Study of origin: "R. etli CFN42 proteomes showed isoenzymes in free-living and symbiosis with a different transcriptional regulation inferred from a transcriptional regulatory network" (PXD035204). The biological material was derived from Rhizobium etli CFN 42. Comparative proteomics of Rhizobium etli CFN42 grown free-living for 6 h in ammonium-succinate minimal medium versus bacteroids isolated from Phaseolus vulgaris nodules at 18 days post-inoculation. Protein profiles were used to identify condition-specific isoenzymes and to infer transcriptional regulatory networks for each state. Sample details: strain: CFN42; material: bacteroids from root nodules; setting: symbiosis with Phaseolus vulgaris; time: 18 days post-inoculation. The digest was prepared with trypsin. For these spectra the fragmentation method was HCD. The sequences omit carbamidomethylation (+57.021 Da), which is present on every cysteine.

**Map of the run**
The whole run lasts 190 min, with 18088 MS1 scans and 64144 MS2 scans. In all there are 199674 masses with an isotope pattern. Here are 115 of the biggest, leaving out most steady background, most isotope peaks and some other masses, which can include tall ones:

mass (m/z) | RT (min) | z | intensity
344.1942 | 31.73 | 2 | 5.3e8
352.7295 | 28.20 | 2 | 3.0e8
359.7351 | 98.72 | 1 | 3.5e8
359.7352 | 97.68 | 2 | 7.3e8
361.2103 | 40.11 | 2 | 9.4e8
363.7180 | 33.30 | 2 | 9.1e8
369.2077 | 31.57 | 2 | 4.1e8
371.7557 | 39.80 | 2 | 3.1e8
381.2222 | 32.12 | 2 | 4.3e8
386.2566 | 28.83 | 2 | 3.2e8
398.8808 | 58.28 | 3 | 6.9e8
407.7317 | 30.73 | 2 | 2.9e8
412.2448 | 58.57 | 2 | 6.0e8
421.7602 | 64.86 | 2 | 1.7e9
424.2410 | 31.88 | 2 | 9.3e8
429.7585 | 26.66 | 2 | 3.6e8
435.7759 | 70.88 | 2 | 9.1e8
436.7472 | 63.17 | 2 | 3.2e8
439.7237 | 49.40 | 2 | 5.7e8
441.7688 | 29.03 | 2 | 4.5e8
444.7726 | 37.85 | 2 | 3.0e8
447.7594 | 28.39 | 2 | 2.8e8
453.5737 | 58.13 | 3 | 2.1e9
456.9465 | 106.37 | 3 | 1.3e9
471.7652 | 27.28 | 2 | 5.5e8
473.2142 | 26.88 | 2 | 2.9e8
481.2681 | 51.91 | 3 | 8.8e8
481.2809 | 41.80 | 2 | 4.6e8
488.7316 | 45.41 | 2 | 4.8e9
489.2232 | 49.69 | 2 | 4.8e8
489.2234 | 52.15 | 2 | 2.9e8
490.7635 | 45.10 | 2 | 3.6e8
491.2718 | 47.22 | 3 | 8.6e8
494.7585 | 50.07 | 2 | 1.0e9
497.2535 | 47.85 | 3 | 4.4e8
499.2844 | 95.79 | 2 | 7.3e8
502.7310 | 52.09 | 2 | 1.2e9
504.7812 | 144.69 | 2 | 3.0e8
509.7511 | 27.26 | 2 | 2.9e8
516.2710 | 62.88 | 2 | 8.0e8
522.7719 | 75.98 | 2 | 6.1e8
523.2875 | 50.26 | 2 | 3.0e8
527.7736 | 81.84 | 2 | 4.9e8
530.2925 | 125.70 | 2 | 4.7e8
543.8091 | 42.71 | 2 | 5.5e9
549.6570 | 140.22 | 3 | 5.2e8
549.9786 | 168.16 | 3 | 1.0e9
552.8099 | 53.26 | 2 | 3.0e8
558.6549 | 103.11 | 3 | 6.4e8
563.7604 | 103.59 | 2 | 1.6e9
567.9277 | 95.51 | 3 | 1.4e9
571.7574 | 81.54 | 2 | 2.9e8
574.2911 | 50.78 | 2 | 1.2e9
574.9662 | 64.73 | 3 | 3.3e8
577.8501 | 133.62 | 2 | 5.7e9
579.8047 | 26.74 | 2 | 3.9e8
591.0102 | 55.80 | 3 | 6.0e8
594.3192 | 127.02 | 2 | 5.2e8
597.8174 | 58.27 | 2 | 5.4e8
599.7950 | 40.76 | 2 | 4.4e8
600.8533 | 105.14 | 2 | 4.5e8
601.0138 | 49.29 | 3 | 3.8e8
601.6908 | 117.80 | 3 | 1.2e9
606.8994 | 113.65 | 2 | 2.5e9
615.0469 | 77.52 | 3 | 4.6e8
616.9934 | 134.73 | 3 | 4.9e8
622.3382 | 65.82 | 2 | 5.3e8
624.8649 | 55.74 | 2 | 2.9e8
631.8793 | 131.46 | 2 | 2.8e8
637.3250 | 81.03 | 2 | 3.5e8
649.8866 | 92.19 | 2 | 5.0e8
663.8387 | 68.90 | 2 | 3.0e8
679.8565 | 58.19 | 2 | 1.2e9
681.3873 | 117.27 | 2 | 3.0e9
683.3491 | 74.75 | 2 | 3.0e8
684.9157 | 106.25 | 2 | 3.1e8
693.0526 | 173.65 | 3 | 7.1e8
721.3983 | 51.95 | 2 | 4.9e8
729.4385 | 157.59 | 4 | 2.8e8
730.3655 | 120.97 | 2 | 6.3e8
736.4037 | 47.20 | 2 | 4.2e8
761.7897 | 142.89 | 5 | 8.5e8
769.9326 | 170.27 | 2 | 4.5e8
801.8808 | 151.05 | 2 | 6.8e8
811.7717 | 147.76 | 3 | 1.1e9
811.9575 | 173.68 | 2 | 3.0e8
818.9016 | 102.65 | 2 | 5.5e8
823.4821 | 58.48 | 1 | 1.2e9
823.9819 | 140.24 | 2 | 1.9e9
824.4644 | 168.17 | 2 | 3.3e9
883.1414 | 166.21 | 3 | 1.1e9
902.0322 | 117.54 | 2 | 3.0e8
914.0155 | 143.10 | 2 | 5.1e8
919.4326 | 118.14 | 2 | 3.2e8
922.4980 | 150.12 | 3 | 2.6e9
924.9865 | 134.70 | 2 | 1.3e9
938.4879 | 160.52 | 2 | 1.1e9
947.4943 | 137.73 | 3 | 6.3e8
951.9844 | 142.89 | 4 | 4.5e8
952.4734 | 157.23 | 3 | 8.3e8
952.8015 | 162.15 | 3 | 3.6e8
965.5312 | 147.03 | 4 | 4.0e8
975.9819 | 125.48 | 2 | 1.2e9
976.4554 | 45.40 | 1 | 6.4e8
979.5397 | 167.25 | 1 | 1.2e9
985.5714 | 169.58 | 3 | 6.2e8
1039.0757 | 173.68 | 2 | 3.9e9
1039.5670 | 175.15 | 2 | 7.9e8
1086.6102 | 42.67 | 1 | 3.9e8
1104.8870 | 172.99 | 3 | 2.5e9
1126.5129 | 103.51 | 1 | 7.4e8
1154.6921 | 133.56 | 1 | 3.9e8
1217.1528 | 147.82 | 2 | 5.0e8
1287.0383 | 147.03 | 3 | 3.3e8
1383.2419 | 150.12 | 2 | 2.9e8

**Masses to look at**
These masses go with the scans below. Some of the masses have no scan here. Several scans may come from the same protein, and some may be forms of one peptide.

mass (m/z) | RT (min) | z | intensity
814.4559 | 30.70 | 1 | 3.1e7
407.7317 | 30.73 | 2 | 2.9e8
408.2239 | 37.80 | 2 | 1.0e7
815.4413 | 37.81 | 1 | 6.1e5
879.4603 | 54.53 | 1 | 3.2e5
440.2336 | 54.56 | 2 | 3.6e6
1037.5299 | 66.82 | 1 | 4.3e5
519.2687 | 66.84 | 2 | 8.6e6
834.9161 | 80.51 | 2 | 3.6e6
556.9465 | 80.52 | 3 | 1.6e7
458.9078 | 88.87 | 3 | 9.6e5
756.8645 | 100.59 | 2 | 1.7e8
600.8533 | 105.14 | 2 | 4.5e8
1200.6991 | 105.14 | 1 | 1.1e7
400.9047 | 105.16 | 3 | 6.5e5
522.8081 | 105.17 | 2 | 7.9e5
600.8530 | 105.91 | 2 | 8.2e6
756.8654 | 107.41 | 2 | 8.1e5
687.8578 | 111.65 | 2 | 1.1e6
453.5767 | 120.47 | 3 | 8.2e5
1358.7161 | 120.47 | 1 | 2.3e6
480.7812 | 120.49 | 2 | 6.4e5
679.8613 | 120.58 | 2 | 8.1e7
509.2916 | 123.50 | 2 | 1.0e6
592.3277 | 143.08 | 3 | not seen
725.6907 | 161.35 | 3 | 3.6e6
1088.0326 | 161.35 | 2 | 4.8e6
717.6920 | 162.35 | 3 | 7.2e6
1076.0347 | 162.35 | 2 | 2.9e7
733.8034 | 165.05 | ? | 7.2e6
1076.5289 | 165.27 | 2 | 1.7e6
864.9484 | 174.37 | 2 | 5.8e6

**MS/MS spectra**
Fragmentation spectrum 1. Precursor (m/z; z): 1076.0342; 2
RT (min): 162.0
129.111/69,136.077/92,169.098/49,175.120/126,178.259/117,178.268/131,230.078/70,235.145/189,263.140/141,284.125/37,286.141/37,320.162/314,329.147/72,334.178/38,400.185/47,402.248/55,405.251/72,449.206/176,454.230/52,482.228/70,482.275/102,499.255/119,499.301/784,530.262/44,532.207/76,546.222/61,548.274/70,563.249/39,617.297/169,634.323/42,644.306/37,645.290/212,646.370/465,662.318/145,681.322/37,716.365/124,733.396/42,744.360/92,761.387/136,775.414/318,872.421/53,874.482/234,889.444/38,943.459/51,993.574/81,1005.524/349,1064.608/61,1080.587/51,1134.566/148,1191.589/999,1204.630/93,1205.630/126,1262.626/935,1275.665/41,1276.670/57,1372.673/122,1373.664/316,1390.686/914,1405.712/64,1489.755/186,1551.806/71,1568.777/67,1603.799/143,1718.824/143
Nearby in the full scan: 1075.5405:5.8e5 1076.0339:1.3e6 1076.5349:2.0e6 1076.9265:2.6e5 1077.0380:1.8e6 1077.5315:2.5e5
Sequence: VYGLDNVQAGEMVEFPGGIR
Confidence: very strong, 99%
Lower-ranked matches: none
Protein: ATP synthase subunit alpha (atpA, Q2K3G8)
Fragment matches:
y11 1191.589
y12 1262.626
y13 1390.686
y5 499.301
y6 646.370
y9 1005.524
y7 775.414
y13-NH3 1373.664
b3 320.162
y8 874.482
b6-NH3 645.290
a2 235.145
y14 1489.755
internal YGLD 449.206
y10 1134.566
b6 662.318
y15 1603.799
y16 1718.824
b2 263.140
b7 761.387
y1 175.120
y13-H2O 1372.673
y5-NH3 482.275
imm. Y 136.077
b7-NH3 744.360
internal DNV 329.147
b5 548.274
internal DN 230.078
y4 402.248
b8-NH3 872.421
b9-NH3 943.459
internal GLDN 400.185
b5-H2O 530.262
a6 634.323
a7 733.396
internal YGL 334.178
b8 889.444
b6-H2O 644.306
internal GLD 286.141

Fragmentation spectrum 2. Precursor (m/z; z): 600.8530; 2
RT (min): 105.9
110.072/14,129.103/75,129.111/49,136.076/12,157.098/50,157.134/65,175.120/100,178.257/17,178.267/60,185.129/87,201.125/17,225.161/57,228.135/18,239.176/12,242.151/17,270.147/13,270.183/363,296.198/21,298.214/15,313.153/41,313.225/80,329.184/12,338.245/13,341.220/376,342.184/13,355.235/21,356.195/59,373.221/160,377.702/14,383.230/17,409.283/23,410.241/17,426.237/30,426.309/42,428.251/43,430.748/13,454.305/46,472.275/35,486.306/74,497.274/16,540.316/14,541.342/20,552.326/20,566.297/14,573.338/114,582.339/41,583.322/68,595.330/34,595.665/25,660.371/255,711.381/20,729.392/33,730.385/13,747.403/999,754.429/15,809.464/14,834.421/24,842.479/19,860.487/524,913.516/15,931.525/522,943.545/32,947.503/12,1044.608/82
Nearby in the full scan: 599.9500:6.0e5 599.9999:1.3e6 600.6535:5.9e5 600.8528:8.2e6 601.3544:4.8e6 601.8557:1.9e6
Sequence: GVIAISSSLPTR
Confidence: very strong, 99%
Lower-ranked matches: none
Protein: Fructose-bisphosphate aldolase (fbaB, Q2K4I0)
Fragment matches:
y7 747.403
y8 860.487
y9 931.525
b4 341.220
b3 270.183
y6 660.371
y3 373.221
y5 573.338
y1 175.120
internal IA 185.129
y10 1044.608
a4 313.225
a2 129.103
y4 486.306
internal IA-CO 157.134
y3-NH3 356.195
b2 157.098
b5 454.305
a5 426.309
y7-H2O 729.392
b6 541.342
y8-H2O 842.479
internal IS 201.125
internal IAI 298.214
y9-H2O 913.516
y8^2 430.748

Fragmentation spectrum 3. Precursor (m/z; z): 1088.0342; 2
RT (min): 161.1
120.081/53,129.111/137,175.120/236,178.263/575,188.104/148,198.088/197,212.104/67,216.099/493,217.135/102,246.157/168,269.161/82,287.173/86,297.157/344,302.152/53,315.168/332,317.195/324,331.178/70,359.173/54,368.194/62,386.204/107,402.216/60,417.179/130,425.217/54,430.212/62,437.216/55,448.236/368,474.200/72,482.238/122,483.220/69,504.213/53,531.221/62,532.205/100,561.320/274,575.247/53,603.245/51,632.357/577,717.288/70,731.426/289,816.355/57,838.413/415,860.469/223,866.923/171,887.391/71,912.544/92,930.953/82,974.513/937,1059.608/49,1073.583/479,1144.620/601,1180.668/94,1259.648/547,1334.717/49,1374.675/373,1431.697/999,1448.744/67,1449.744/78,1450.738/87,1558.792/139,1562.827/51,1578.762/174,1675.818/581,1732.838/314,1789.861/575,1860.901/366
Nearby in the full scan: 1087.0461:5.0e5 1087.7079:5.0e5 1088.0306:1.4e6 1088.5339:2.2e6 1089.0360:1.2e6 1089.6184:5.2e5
Sequence: NTVAGGPFGDDAVNEVALMAAR
Confidence: very strong, 99%
Lower-ranked matches: none
Protein: Glycosyltransferase protein (pssF, Q2K5A0)
Fragment matches:
y14 1431.697
y9 974.513
y11 1144.620
y16 1675.818
y6 632.357
y18 1789.861
y12 1259.648
b2 216.099
y10 1073.583
y16^2 838.413
y13 1374.675
y4 448.236
y19 1860.901
b3-H2O 297.157
b3 315.168
y3 317.195
y17 1732.838
y7 731.426
y5 561.320
y1 175.120
y8 860.469
b2-H2O 198.088
y15 1578.762
y17^2 866.923
y2 246.157
a2 188.104
internal PFGD 417.179
b6-H2O 482.238
b4 386.204
internal PFGDD 532.205
a3 287.173
y19^2 930.953
b6-NH3 483.220
internal GGP 212.104
b4-H2O 368.194
b5-H2O 425.217
internal GGPF 359.173
internal GPF 302.152
imm. F 120.081
internal PFGDDA 603.245

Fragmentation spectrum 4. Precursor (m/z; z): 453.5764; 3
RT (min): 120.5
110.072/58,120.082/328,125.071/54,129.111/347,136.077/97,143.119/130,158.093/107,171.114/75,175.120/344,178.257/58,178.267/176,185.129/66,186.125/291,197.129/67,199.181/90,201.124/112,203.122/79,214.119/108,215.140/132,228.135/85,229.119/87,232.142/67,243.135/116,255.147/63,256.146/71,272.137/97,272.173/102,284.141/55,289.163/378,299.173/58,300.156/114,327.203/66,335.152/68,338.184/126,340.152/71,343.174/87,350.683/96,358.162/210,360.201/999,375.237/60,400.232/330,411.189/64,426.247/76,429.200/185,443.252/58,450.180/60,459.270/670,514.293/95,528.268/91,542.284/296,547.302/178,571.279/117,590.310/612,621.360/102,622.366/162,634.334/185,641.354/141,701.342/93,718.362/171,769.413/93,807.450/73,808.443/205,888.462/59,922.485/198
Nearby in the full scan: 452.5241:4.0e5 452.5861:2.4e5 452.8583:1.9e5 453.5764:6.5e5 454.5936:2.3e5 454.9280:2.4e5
Sequence: LEDIAVQMVAGGR
Confidence: very strong, 98%
Lower-ranked matches: none
Protein: Fructose-bisphosphate aldolase (fbaB, Q2K4I0)
Fragment matches:
y4 360.201
y5 459.270
y6 590.310
y3 289.163
y1 175.120
b5 542.284
b3 358.162
internal EDIA 429.200
b6 641.354
a2 215.140
internal AV-CO 143.119
b2 243.135
internal DIA 300.156
internal DI-CO 201.124
y1-NH3 158.093
y3-NH3 272.137
a5 514.293
y7-NH3 701.342
b7 769.413
internal DI 229.119
y4-NH3 343.174
internal VQ 228.135
internal AV 171.114
b3-H2O 340.152
y2 232.142
internal IA 185.129
internal AVQ 299.173

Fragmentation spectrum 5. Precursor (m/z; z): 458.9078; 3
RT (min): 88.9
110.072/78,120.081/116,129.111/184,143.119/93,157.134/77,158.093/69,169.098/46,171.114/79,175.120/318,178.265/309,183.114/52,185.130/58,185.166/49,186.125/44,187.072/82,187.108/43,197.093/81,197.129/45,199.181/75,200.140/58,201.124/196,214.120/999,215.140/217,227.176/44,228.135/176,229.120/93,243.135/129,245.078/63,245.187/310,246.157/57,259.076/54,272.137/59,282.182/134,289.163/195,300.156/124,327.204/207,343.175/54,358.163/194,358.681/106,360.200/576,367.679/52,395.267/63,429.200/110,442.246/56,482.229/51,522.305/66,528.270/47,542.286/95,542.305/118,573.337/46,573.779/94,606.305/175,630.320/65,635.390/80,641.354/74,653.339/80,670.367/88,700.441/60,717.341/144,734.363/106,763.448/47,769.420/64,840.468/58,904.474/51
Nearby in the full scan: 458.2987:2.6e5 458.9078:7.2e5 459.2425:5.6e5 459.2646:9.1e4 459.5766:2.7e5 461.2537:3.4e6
Relative to scan 4, this peptide measures about 15.99 Da heavier. Shared peaks include scan 4's b2, b3, b5, b6, b7, y1, y3 and y4. Moved by the same mass: that scan's y6 to 606.305.
Sequence: LEDIAVQM(ox)VAGGR
Confidence: very strong, 99%
Lower-ranked matches: none
Protein: Fructose-bisphosphate aldolase (fbaB, Q2K4I0)
Fragment matches:
y4 360.200
y1 175.120
a2 215.140
y3 289.163
b3 358.163
internal VAG 228.135
y6 606.305
y7-NH3 717.341
b2 243.135
internal DIA 300.156
y6-CH4SO 542.305
internal EDIA 429.200
y7 734.363
b5 542.286
y7-CH4SO 670.367
b6 641.354
y1-NH3 158.093
b7 769.420
y3-NH3 272.137
y9-CH4SO 840.468
y5-NH3 442.246
y4-NH3 343.175
y9 904.474

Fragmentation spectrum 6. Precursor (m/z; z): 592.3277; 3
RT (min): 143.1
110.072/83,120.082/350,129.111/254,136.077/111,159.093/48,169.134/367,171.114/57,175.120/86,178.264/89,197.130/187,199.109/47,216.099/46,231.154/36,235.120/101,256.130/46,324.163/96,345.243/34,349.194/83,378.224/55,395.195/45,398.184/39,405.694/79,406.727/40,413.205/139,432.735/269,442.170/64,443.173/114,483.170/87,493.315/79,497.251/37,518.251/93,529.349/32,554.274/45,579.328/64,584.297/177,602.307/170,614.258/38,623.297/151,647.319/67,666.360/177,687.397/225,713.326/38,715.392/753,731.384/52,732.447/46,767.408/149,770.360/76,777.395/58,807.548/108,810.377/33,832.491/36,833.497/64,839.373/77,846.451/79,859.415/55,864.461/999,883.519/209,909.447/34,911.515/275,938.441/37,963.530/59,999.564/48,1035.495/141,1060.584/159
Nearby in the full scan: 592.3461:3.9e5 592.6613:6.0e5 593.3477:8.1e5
Sequence: RGGFPSLPVPTSGLSFR
Confidence: very strong, 99%
Lower-ranked matches: none
Protein: Glycosyltransferase protein (pssF, Q2K5A0)
Fragment matches:
y8 864.461
b7 715.392
internal PV-CO 169.134
imm. F 120.082
b9 911.515
y8^2 432.735
a7 687.397
a9 883.519
internal PV 197.130
b6-H2O 584.297
y6 666.360
b6 602.307
y10 1060.584
y7 767.408
y1 175.120
b7-H2O^2 349.194
y8-H2O 846.451
y5 579.328
y9 963.530
internal GL 171.114
internal PT 199.109
b8^2 406.727

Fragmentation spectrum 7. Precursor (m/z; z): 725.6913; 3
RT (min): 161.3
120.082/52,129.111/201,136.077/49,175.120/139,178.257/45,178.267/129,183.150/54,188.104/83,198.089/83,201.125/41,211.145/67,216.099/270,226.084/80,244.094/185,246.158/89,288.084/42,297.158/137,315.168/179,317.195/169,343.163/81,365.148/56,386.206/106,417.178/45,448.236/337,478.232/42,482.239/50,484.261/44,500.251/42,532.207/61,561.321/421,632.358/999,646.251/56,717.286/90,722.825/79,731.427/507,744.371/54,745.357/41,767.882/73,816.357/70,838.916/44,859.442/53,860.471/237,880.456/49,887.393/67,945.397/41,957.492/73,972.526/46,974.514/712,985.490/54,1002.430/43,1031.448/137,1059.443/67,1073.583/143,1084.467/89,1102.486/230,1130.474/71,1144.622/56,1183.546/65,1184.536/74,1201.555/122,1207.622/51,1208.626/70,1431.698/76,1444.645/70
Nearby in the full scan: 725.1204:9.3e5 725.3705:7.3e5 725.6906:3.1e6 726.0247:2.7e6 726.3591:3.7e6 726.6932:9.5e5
Same neutral mass as scan 3, at another charge and at about the same time. Shared peaks include that scan's y5, y6, y7, y8, y9, y10, y11 and y14.
Sequence: NTVAGGPFGDDAVNEVALMAAR
Confidence: very strong, 99%
Lower-ranked matches: none
Protein: Glycosyltransferase protein (pssF, Q2K5A0)
Fragment matches:
y6 632.358
y9 974.514
y7 731.427
y5 561.321
y4 448.236
b2 216.099
y8 860.471
b12 1102.486
internal NE 244.094
b3 315.168
y3 317.195
y10 1073.583
y1 175.120
b11 1031.448
b3-H2O 297.158
b13 1201.555
b4 386.206
y2 246.158
b12-H2O 1084.467
a2 188.104
b2-H2O 198.089
internal VNE 343.163
internal NE-H2O 226.084
y14 1431.698
b13-NH3 1184.536
y9-NH3 957.492
b15 1444.645
b13-H2O 1183.546
internal PFGDD 532.207
y11 1144.622
b8 744.371
imm. F 120.082
b6-H2O 482.239
internal PFGD 417.178
internal GDD 288.084
b6 500.251
internal TV 201.125

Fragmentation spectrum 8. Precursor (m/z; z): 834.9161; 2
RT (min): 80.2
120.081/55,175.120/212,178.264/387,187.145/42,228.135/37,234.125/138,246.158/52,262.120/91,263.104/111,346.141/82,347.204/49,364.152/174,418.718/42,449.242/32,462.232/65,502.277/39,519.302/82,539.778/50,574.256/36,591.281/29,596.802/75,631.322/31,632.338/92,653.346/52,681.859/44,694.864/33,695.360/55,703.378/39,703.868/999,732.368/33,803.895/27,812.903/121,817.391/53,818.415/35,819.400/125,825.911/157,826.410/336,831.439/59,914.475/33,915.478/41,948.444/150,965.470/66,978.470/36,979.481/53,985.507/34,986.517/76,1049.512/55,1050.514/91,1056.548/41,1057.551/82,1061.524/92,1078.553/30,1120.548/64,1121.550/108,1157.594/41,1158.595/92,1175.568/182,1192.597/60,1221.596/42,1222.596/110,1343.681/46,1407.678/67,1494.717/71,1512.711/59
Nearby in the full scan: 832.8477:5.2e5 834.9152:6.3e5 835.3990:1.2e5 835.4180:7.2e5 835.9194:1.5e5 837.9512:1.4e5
Sequence: FDTINLESTETSRR
Confidence: very strong, 99%
Lower-ranked matches: none
Protein: Fructose-bisphosphate aldolase (fbaB, Q2K4I0)
Fragment matches:
y12^2 703.868
precursor-NH3^2 826.410
y1 175.120
y10-NH3 1175.568
b3 364.152
precursor-H2O^2 825.911
y8-NH3 948.444
y7-NH3 819.400
b2 263.104
y9-NH3 1061.524
b3-H2O 346.141
y4 519.302
y10^2 596.802
b13 1494.717
y8 965.470
y10 1192.597
y12-NH3^2 695.360
imm. F 120.081
y11^2 653.346
y9^2 539.778
y7^2 418.718
y4-NH3 502.277
internal IN 228.135
b5-NH3 574.256
y7-H2O 818.415
y12-H2O^2 694.864
y6-NH3 732.368
y5-NH3 631.322
y9 1078.553
b5 591.281
Likely also present: NFGQTAAM(ox)QAGIDTAR [z=2] - y2 246.158, b2 262.120, y3 347.204, y4 462.232, y6 632.338, y7 703.378, y8 831.439, y9 978.470, y10 1049.512, y11 1120.548, y12 1221.596

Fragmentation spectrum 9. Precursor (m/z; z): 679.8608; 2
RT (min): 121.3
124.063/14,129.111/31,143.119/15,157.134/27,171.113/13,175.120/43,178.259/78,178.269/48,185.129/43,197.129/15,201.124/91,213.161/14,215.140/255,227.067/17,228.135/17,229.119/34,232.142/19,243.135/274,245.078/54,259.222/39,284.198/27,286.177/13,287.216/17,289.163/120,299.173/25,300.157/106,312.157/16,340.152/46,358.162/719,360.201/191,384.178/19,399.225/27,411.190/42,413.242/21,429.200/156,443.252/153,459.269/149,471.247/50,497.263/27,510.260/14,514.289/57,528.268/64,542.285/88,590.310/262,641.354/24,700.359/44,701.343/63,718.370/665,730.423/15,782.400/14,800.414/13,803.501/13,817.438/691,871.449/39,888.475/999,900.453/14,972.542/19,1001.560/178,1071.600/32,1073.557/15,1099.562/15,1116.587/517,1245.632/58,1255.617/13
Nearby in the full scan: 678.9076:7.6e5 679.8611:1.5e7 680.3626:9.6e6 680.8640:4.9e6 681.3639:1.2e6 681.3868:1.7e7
Same neutral mass as scan 4, at another charge. Shared peaks include scan 4's b5, b6, y1, y2, y3, y4, y5 and y6.
Sequence: LEDIAVQMVAGGR
Confidence: very strong, 99%
Lower-ranked matches: none
Protein: Fructose-bisphosphate aldolase (fbaB, Q2K4I0)
Fragment matches:
y9 888.475
b3 358.162
y8 817.438
y7 718.370
y11 1116.587
b2 243.135
y6 590.310
a2 215.140
y4 360.201
y10 1001.560
internal EDIA 429.200
a4 443.252
y5 459.269
y3 289.163
internal DIA 300.157
internal DI-CO 201.124
b5 542.285
y7-NH3 701.343
y12 1245.632
a5 514.289
internal ED 245.078
b4 471.247
b3-H2O 340.152
internal IA 185.129
y1 175.120
y9-NH3 871.449
internal DI 229.119
internal IAV 284.198
internal DIAV 399.225
internal IA-CO 157.134
internal AVQ 299.173
b6 641.354
y2 232.142
internal VQ 228.135
internal ED-H2O 227.067
internal AV-CO 143.119
y11-NH3 1099.562
b8 900.453
y8-NH3 800.414
internal AV 171.113

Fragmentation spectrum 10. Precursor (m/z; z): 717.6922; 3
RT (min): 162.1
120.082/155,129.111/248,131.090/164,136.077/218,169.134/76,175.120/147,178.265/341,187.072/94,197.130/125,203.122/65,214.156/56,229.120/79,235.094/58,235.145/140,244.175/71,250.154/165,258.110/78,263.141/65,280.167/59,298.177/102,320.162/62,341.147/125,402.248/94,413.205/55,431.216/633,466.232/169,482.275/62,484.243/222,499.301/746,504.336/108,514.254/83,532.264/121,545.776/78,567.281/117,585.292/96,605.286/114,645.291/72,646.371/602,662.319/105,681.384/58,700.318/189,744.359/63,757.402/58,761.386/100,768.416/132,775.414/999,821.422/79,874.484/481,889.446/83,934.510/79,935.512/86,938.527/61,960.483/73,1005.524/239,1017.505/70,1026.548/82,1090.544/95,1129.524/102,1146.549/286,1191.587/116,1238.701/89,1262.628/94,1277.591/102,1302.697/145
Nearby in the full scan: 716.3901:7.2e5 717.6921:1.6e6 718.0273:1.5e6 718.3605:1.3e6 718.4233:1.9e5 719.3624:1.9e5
The same neutral mass as scan 1, at another charge and at about the same time. Recurring here: scan 1's y4, y5, y6, y7, y8, y9, y11 and y12.
Sequence: VYGLDNVQAGEMVEFPGGIR
Confidence: very strong, 99%
Lower-ranked matches: none
Protein: ATP synthase subunit alpha (atpA, Q2K3G8)
Fragment matches:
y7 775.414
y5 499.301
y6 646.371
y8 874.484
b11 1146.549
y9 1005.524
imm. Y 136.077
y5^2 250.154
imm. F 120.082
y1 175.120
a2 235.145
y11 1191.587
b6 662.319
b11-NH3 1129.524
b12 1277.591
b7 761.386
y12 1262.628
y4 402.248
internal GE 187.072
b8 889.446
internal LD 229.120
internal AGE 258.110
b9 960.483
b6-NH3 645.291
b10 1017.505
b2 263.141
b7-NH3 744.359
b3 320.162
y5-NH3 482.275
y7-H2O 757.402

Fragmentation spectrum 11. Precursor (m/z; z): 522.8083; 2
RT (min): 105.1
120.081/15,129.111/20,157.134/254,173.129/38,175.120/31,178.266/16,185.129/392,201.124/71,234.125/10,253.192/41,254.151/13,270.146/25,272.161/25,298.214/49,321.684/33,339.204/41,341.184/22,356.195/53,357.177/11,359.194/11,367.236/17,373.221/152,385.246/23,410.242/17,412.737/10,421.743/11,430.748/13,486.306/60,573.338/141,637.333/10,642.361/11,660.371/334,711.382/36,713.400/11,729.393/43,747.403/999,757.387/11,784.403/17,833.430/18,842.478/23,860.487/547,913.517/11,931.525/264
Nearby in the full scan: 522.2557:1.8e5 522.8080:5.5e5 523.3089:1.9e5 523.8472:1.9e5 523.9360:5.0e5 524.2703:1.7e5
Against scan 2, the neutral mass is about 156.09 Da lighter. The peaks in common include that scan's y3, y4, y5, y6, y7, y8, y8^2 and y9. Shifted by that mass: that scan's b4 to 185.129 (b2 here), b5 to 298.214 (b3 here), b6 to 385.246 (b4 here).
Sequence: IAISSSLPTR
Confidence: very strong, 99%
Lower-ranked matches: none
Protein: Fructose-bisphosphate aldolase (fbaB, Q2K4I0)
Fragment matches:
y7 747.403
y8 860.487
b2 185.129
y6 660.371
y9 931.525
a2 157.134
y3 373.221
y5 573.338
internal IS 201.124
y4 486.306
y3-NH3 356.195
b3 298.214
y7-H2O 729.393
internal IS-CO 173.129
y6-H2O^2 321.684
y1 175.120
internal AIS 272.161
y8-H2O 842.478
b4 385.246
b4-H2O 367.236
internal AIS-H2O 254.151
y8^2 430.748
y6-H2O 642.361
y8-H2O^2 421.743
internal AISS 359.194
y9-H2O 913.517

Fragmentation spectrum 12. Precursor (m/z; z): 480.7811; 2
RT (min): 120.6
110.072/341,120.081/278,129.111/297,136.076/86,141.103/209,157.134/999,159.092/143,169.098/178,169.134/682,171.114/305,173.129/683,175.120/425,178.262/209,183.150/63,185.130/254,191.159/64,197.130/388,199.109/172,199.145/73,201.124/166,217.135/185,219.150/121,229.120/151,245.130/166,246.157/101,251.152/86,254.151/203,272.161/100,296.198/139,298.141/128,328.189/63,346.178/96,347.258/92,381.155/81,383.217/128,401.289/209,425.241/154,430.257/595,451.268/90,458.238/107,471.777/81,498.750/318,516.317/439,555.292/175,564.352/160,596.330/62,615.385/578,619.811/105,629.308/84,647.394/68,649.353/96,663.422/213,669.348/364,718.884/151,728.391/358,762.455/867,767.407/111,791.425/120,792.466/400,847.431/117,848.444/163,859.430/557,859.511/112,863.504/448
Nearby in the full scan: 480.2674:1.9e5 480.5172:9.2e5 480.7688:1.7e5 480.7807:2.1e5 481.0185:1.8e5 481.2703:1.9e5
Sequence: TPFVDIIR
Confidence: very strong, 99%
Lower-ranked matches: none
Protein: Fructose-bisphosphate aldolase (fbaB, Q2K4I0)
Fragment matches:
y6 762.455
y7^2 430.257
y5 615.385
y4 516.317
y1 175.120
a2 171.114
imm. F 120.081
y3 401.289
b2 199.109
y7 859.511
b3 346.178
precursor-H2O^2 471.777
internal VDI 328.189

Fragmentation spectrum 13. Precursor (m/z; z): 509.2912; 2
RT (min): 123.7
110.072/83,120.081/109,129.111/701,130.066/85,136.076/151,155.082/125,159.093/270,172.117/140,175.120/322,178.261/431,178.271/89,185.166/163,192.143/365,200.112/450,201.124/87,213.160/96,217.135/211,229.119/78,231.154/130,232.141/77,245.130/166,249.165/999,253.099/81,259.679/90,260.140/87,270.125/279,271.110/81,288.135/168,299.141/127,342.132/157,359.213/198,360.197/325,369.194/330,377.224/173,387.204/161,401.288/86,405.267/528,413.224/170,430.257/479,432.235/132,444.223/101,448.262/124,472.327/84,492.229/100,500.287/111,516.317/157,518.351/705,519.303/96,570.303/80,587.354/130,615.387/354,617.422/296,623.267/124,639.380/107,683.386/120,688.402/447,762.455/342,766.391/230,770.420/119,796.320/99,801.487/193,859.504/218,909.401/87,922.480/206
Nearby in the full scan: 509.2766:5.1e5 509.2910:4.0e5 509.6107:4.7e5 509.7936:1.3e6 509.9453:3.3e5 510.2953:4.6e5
Compared with scan 12, this peptide measures about 57.02 Da heavier. Shared peaks include scan 12's y1, y3, y4, y5, y6, y7 and y7^2.
Sequence: GTPFVDIIR
Confidence: very strong, 99%
Lower-ranked matches: none
Protein: Fructose-bisphosphate aldolase (fbaB, Q2K4I0)
Fragment matches:
y7^2 430.257
y5 615.387
y6 762.455
y1 175.120
y7 859.504
y4 516.317
precursor-H2O^2 500.287
imm. F 120.081
y3 401.288

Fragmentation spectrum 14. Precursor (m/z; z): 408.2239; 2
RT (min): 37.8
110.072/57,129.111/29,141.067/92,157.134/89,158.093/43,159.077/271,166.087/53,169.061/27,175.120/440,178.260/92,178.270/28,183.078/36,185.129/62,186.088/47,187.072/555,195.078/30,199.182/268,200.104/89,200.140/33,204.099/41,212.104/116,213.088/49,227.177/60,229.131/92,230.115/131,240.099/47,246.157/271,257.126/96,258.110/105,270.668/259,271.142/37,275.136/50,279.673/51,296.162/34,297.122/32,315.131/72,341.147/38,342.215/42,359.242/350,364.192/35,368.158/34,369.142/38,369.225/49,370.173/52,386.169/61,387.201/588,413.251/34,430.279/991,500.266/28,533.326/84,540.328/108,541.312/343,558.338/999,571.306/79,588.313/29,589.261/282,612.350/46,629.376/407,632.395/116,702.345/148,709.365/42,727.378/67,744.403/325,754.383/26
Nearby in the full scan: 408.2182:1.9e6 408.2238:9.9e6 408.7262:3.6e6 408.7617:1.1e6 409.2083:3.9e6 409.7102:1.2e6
Sequence: AN(deam)AQALAR
Confidence: very strong, 99%
Lower-ranked matches: none
Protein: Fructose-bisphosphate aldolase (fbaB, Q2K4I0)
Fragment matches:
y5 558.338
y4 430.279
b2 187.072
y1 175.120
y6 629.376
y3 359.242
y5-NH3 541.312
y7 744.403
a2 159.077
y2 246.157
a3 230.115
b3 258.110
y2-NH3 229.131
internal AQ 200.104
internal AL-CO 157.134
internal N(deam)AQ 315.131
y7-NH3 727.378
internal AL 185.129
b4 386.169
y5^2 279.673
b3-H2O 240.099
y6-NH3 612.350
y1-NH3 158.093
y3-NH3 342.215
b4-NH3 369.142
internal AQA 271.142
y7-NH3^2 364.192
y4-NH3 413.251
b4-H2O 368.158
b2-H2O 169.061

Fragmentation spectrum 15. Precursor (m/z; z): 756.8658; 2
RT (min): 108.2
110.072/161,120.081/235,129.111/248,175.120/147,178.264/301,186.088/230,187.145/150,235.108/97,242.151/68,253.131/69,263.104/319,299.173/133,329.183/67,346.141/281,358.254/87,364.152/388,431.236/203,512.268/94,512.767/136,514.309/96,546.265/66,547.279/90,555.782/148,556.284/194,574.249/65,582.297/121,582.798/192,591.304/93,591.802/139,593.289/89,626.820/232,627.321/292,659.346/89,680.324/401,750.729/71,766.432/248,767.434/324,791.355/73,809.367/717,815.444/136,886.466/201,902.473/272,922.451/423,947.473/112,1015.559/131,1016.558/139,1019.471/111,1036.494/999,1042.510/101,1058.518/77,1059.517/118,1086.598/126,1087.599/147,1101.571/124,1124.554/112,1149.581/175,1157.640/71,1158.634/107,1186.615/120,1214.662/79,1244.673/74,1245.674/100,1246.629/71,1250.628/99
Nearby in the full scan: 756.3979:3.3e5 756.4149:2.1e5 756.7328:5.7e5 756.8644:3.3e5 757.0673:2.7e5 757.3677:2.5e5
Relative to scan 8, this peptide measures about 156.10 Da lighter. The peaks in common include scan 8's b2, b3 and y1. Shifted by that mass: scan 8's y8 to 809.367 (y7 here), y9 to 922.451 (y8 here), y10 to 1036.494 (y9 here).
Sequence: FDTINLESTETSR
Confidence: very strong, 99%
Lower-ranked matches: none
Protein: Fructose-bisphosphate aldolase (fbaB, Q2K4I0)
Fragment matches:
y9 1036.494
y7 809.367
y8 922.451
y6 680.324
b3 364.152
b2 263.104
b3-H2O 346.141
imm. F 120.081
y10 1149.581
y1 175.120
y9-NH3 1019.471
y11 1250.628
a2 235.108
y5 593.289
y7-H2O 791.355
internal TIN 329.183
b5-NH3 574.249

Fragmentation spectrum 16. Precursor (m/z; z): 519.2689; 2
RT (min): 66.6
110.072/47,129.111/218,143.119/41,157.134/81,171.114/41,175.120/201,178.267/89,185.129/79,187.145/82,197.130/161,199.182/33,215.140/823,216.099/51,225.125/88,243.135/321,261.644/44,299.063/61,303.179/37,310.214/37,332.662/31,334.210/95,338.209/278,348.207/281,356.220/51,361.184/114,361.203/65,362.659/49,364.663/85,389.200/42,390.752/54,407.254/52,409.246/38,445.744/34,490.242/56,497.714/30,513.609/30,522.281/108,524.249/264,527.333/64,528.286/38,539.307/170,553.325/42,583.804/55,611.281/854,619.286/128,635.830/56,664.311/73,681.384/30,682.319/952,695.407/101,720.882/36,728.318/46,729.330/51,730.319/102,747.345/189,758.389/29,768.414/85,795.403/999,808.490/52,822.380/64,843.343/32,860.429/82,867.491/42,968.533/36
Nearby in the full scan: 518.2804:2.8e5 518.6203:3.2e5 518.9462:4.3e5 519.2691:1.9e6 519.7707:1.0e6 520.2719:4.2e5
Sequence: EILASYGER
Confidence: very strong, 99%
Lower-ranked matches: none
Protein: Glycosyltransferase protein (pssF, Q2K5A0)
Fragment matches:
y7 795.403
y6 682.319
y5 611.281
a2 215.140
b2 243.135
b3-H2O 338.209
y4 524.249
y1 175.120
y3 361.184
b2-H2O 225.125
internal LA-CO 157.134
internal LA 185.129
y6-H2O 664.311
b3 356.220
y7-H2O^2 389.200
b4-H2O 409.246
y8-H2O^2 445.744
y6-H2O^2 332.662

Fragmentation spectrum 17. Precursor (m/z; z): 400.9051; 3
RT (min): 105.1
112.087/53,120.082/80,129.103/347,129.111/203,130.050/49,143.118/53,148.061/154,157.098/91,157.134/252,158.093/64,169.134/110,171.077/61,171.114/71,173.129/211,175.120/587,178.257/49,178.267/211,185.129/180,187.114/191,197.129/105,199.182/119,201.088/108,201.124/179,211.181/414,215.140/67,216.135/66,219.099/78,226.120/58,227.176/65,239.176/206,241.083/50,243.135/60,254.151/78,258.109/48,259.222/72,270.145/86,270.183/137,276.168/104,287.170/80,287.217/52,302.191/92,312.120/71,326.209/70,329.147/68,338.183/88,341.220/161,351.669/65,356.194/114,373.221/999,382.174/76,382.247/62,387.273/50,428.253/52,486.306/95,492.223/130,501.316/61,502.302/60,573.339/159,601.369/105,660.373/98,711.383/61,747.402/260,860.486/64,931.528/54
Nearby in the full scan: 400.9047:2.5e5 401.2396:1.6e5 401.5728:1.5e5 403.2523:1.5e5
Same neutral mass as scan 2, in a different charge state. Recurring here: that scan's y1, y3, y4, y5, y6, y7, y8 and y9.
Sequence: GVIAISSSLPTR
Confidence: very strong, 99%
Lower-ranked matches: none
Protein: Fructose-bisphosphate aldolase (fbaB, Q2K4I0)
Fragment matches:
y3 373.221
y1 175.120
a2 129.103
y7 747.402
internal IA-CO 157.134
internal IS-CO 173.129
y3^2 187.114
internal IA 185.129
internal IS 201.124
b4 341.220
y5 573.339
b3 270.183
y3-NH3 356.194
y2 276.168
y6 660.373
y4 486.306
b2 157.098
y5^2 287.170
y8 860.486
y1-NH3 158.093
y9 931.528
imm. R-NH3 112.087

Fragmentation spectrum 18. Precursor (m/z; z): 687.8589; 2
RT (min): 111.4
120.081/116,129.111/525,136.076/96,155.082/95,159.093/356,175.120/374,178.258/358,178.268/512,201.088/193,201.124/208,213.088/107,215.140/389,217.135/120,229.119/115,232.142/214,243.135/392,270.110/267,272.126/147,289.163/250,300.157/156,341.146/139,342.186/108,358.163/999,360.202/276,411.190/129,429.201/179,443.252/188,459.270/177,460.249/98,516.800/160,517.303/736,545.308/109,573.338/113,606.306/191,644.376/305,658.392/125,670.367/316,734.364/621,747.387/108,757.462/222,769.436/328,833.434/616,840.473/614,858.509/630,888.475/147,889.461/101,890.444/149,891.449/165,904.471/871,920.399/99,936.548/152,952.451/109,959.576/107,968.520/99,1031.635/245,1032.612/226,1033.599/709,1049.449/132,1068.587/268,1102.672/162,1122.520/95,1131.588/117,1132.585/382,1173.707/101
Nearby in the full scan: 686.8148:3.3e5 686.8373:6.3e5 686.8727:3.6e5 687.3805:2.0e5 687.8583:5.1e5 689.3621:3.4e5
Same neutral mass as scan 5, at another charge, but 23 min later. Shared peaks include that scan's b2, b3, y1, y3, y4, y6, y7 and y9.
Sequence: LEDIAVQM(ox)VAGGR
Confidence: very strong, 99%
Lower-ranked matches: none
Protein: Fructose-bisphosphate aldolase (fbaB, Q2K4I0)
Fragment matches:
b3 358.163
y9 904.471
y7 734.364
y8 833.434
y9-CH4SO 840.473
b2 243.135
a2 215.140
y11 1132.585
y1 175.120
y8-CH4SO 769.436
y7-CH4SO 670.367
y4 360.202
y11-CH4SO 1068.587
y3 289.163
y2 232.142
y6 606.306
internal EDIA 429.201
y5 459.270
internal DIA 300.157

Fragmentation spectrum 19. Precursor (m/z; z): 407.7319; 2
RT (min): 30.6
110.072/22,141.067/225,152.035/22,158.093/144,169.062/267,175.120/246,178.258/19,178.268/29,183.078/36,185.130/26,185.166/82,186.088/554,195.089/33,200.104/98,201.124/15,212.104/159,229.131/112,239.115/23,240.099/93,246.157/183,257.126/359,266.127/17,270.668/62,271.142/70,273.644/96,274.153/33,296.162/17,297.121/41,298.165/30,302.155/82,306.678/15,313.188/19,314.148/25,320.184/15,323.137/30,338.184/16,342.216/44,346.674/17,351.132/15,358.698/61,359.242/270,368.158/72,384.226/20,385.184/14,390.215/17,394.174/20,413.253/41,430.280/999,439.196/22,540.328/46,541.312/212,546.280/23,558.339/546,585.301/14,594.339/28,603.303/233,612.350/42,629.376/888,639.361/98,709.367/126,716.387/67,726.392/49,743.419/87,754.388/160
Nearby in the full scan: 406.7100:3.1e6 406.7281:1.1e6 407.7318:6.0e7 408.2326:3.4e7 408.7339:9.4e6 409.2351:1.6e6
Compared with scan 14, the neutral mass is about 0.98 Da lighter. Shared peaks include that scan's y1, y2, y3, y4, y5 and y6. Moved by the same mass: that scan's b2 to 186.088, b3 to 257.126, b4 to 385.184, y7 to 743.419.
Sequence: ANAQALAR
Confidence: very strong, 99%
Lower-ranked matches: none
Protein: Fructose-bisphosphate aldolase (fbaB, Q2K4I0)
Fragment matches:
y4 430.280
y6 629.376
b2 186.088
y5 558.339
b3 257.126
y3 359.242
b2-NH3 169.062
y1 175.120
y5-NH3 541.312
y2 246.157
a2 158.093
a3 229.131
internal AQ 200.104
b3-NH3 240.099
y7 743.419
b4-NH3 368.158
internal AQA 271.142
y7-NH3 726.392
y3-NH3 342.216
y6-NH3 612.350
y4-NH3 413.253
internal AL 185.130
internal NAQ 314.148
b3-H2O 239.115
b5-NH3 439.196
internal AQAL 384.226
internal QAL 313.188
y6-NH3^2 306.678
b4 385.184

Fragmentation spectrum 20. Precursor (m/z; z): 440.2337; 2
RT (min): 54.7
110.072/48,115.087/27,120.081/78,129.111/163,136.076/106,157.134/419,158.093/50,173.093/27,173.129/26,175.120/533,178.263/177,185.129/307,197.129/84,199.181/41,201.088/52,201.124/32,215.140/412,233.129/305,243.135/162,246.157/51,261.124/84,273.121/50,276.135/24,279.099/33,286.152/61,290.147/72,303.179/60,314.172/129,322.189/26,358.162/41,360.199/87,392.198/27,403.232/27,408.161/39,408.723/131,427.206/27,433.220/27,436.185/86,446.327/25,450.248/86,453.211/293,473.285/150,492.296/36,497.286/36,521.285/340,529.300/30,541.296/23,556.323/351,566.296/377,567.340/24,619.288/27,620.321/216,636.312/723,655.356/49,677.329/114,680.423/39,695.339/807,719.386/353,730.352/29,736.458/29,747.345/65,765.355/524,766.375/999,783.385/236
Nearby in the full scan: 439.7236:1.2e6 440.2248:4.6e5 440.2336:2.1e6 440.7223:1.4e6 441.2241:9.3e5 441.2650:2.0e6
Sequence: IAEIYDR
Confidence: very strong, 99%
Lower-ranked matches: none
Protein: Glycosyltransferase protein (pssF, Q2K5A0)
Fragment matches:
y6 766.375
y5 695.339
y1 175.120
a2 157.134
y4 566.296
b2 185.129
y3 453.211
b3 314.172
y5-H2O 677.329
imm. Y 136.076
y3-NH3 436.185
y2 290.147
internal AE 201.088
y1-NH3 158.093
y2-NH3 273.121
internal YD 279.099
internal AE-CO 173.093
Likely also present: IEDAFQR [z=2] - b2 243.135, y2 303.179, b3 358.162, y3 450.248, y4 521.285, y5 636.312, y6 765.355

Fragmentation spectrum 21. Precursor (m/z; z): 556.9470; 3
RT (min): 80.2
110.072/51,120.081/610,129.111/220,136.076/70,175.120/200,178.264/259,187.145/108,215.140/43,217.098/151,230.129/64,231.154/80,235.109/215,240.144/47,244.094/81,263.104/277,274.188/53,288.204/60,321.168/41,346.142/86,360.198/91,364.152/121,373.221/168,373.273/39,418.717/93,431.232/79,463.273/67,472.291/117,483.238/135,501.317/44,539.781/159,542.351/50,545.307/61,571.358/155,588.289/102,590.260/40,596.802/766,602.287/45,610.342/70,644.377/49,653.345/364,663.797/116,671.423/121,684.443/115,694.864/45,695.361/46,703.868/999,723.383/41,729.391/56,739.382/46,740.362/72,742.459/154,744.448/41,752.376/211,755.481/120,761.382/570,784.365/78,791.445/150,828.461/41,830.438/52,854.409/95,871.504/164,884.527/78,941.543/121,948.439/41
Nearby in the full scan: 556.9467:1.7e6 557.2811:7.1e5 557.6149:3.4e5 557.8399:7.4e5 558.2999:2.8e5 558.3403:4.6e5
The same neutral mass as scan 8, at another charge and at about the same time. The peaks in common include that scan's b2, b3, y1, y7^2, y9^2, y10^2, y11^2 and y12^2.
Sequence: FDTINLESTETSRR
Confidence: very strong, 99%
Lower-ranked matches: none
Protein: Fructose-bisphosphate aldolase (fbaB, Q2K4I0)
Fragment matches:
y12^2 703.868
y10^2 596.802
imm. F 120.081
y13^2 761.382
y11^2 653.345
b2 263.104
a2 235.109
y13-H2O^2 752.376
y1 175.120
y9^2 539.781
y8^2 483.238
b3 364.152
internal TI-CO 187.145
y10-NH3^2 588.289
y7^2 418.717
b3-H2O 346.142
y12-NH3^2 695.361
y12-H2O^2 694.864
internal TI 215.140
y8-NH3 948.439

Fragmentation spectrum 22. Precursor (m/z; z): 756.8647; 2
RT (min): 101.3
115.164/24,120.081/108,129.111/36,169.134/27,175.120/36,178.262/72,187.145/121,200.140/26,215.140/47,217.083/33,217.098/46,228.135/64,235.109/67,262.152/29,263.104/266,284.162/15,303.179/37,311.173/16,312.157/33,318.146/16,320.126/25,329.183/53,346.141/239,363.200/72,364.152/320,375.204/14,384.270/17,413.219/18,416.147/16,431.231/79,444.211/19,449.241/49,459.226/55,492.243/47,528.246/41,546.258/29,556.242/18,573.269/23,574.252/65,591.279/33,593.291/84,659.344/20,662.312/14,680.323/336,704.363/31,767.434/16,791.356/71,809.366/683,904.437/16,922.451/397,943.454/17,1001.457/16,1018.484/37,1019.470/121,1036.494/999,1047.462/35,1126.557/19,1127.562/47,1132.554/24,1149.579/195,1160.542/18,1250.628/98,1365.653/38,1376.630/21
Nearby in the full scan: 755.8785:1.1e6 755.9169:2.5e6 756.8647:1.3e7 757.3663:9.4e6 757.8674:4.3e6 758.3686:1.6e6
Same precursor as scan 15, but 7 min earlier. The peaks in common include that scan's y1, y5, y6, y7, y8, y9, y10 and y11.
Sequence: FDTINLESTETSR
Confidence: very strong, 99%
Lower-ranked matches: none
Protein: Fructose-bisphosphate aldolase (fbaB, Q2K4I0)
Fragment matches:
y9 1036.494
y7 809.366
y8 922.451
y6 680.323
b3 364.152
b2 263.104
b3-H2O 346.141
y10 1149.579
internal TI-CO 187.145
y9-NH3 1019.470
imm. F 120.081
y11 1250.628
y5 593.291
y3 363.200
y7-H2O 791.356
a2 235.109
b5-NH3 574.252
internal IN 228.135
b4-H2O 459.226
internal TIN 329.183
y4 492.243
internal TI 215.140
y12 1365.653
y9-H2O 1018.484
y1 175.120
internal DT 217.083
b5 591.279
b6 704.363
y2 262.152
internal IN-CO 200.140
y10-NH3 1132.554
b5-H2O 573.269
internal DTIN 444.211
y8-H2O 904.437
internal TIN-H2O 311.173
y6-H2O 662.312

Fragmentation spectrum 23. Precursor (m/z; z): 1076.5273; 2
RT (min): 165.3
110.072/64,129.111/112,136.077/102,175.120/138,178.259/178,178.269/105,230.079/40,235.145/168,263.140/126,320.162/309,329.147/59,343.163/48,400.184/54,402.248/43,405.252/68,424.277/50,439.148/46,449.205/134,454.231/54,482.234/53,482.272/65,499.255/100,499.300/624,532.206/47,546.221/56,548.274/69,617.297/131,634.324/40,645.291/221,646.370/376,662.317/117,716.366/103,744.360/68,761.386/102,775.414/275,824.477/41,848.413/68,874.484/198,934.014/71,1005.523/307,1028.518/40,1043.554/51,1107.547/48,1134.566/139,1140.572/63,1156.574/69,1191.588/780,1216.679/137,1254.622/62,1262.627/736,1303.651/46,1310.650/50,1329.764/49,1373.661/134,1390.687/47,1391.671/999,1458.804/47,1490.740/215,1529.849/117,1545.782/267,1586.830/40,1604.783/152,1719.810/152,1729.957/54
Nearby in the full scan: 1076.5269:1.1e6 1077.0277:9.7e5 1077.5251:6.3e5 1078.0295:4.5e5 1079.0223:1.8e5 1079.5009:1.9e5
Compared with scan 10, this peptide measures about 0.99 Da heavier. Shared peaks include scan 10's y4, y5, y6, y7, y8, y9, y11 and y12.
Sequence: VYGLDNVQ(deam)AGEMVEFPGGIR
Confidence: very strong, 99%
Lower-ranked matches: none
Protein: ATP synthase subunit alpha (atpA, Q2K3G8)
Fragment matches:
y13 1391.671
y11 1191.588
y12 1262.627
y5 499.300
y6 646.370
b3 320.162
y9 1005.523
y7 775.414
b6-NH3 645.291
y14 1490.740
y8 874.484
a2 235.145
y16 1719.810
y15 1604.783
y10 1134.566
y1 175.120
y13-H2O 1373.661
internal YGLD 449.205
b2 263.140
b6 662.317
b7 761.386
imm. Y 136.077
b5 548.274
b7-NH3 744.360
y5-NH3 482.272
internal DNV 329.147
internal GLDN 400.184
internal LDN 343.163
y4 402.248
internal DN 230.079
a6 634.324

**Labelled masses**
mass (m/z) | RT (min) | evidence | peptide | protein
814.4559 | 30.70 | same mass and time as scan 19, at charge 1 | ANAQALAR | fbaB
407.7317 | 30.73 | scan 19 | ANAQALAR | fbaB
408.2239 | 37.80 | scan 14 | AN(deam)AQALAR | fbaB
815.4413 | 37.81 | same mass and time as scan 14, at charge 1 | AN(deam)AQALAR | fbaB
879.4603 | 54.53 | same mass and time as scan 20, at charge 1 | IAEIYDR | pssF
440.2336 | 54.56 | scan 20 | IAEIYDR | pssF
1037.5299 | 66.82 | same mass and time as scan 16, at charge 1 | EILASYGER | pssF
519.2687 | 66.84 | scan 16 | EILASYGER | pssF
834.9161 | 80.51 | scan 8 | FDTINLESTETSRR | fbaB
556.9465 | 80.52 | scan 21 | FDTINLESTETSRR | fbaB
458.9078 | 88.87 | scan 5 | LEDIAVQM(ox)VAGGR | fbaB
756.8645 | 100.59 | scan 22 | FDTINLESTETSR | fbaB
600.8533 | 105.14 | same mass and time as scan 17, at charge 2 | GVIAISSSLPTR | fbaB
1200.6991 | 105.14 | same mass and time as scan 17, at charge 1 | GVIAISSSLPTR | fbaB
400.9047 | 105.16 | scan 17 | GVIAISSSLPTR | fbaB
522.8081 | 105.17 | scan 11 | IAISSSLPTR | fbaB
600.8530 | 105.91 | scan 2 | GVIAISSSLPTR | fbaB
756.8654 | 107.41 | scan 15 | FDTINLESTETSR | fbaB
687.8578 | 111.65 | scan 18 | LEDIAVQM(ox)VAGGR | fbaB
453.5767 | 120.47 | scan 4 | LEDIAVQMVAGGR | fbaB
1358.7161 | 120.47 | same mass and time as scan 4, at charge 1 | LEDIAVQMVAGGR | fbaB
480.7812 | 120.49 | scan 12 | TPFVDIIR | fbaB
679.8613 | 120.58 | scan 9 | LEDIAVQMVAGGR | fbaB
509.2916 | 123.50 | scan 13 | GTPFVDIIR | fbaB
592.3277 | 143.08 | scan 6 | RGGFPSLPVPTSGLSFR | pssF
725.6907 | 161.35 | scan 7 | NTVAGGPFGDDAVNEVALMAAR | pssF
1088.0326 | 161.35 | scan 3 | NTVAGGPFGDDAVNEVALMAAR | pssF
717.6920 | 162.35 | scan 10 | VYGLDNVQAGEMVEFPGGIR | atpA
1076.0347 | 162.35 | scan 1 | VYGLDNVQAGEMVEFPGGIR | atpA
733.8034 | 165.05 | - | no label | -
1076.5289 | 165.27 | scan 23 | VYGLDNVQ(deam)AGEMVEFPGGIR | atpA
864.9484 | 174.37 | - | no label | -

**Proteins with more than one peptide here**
- Scans 2, 4, 5, 8, 9, 11, 12, 13, 14, 15, 17, 18, 19, 21 and 22: 8 peptides of Fructose-bisphosphate aldolase (fbaB, Q2K4I0). These scans cover residues 5-17, 33-46, 80-88, 139-150 and 155-162 of its 340 residues.
- Scans 3, 6, 7, 16 and 20: 4 peptides of Glycosyltransferase protein (pssF, Q2K5A0). These scans cover residues 46-54, 98-104, 139-155 and 261-282 of its 294 residues.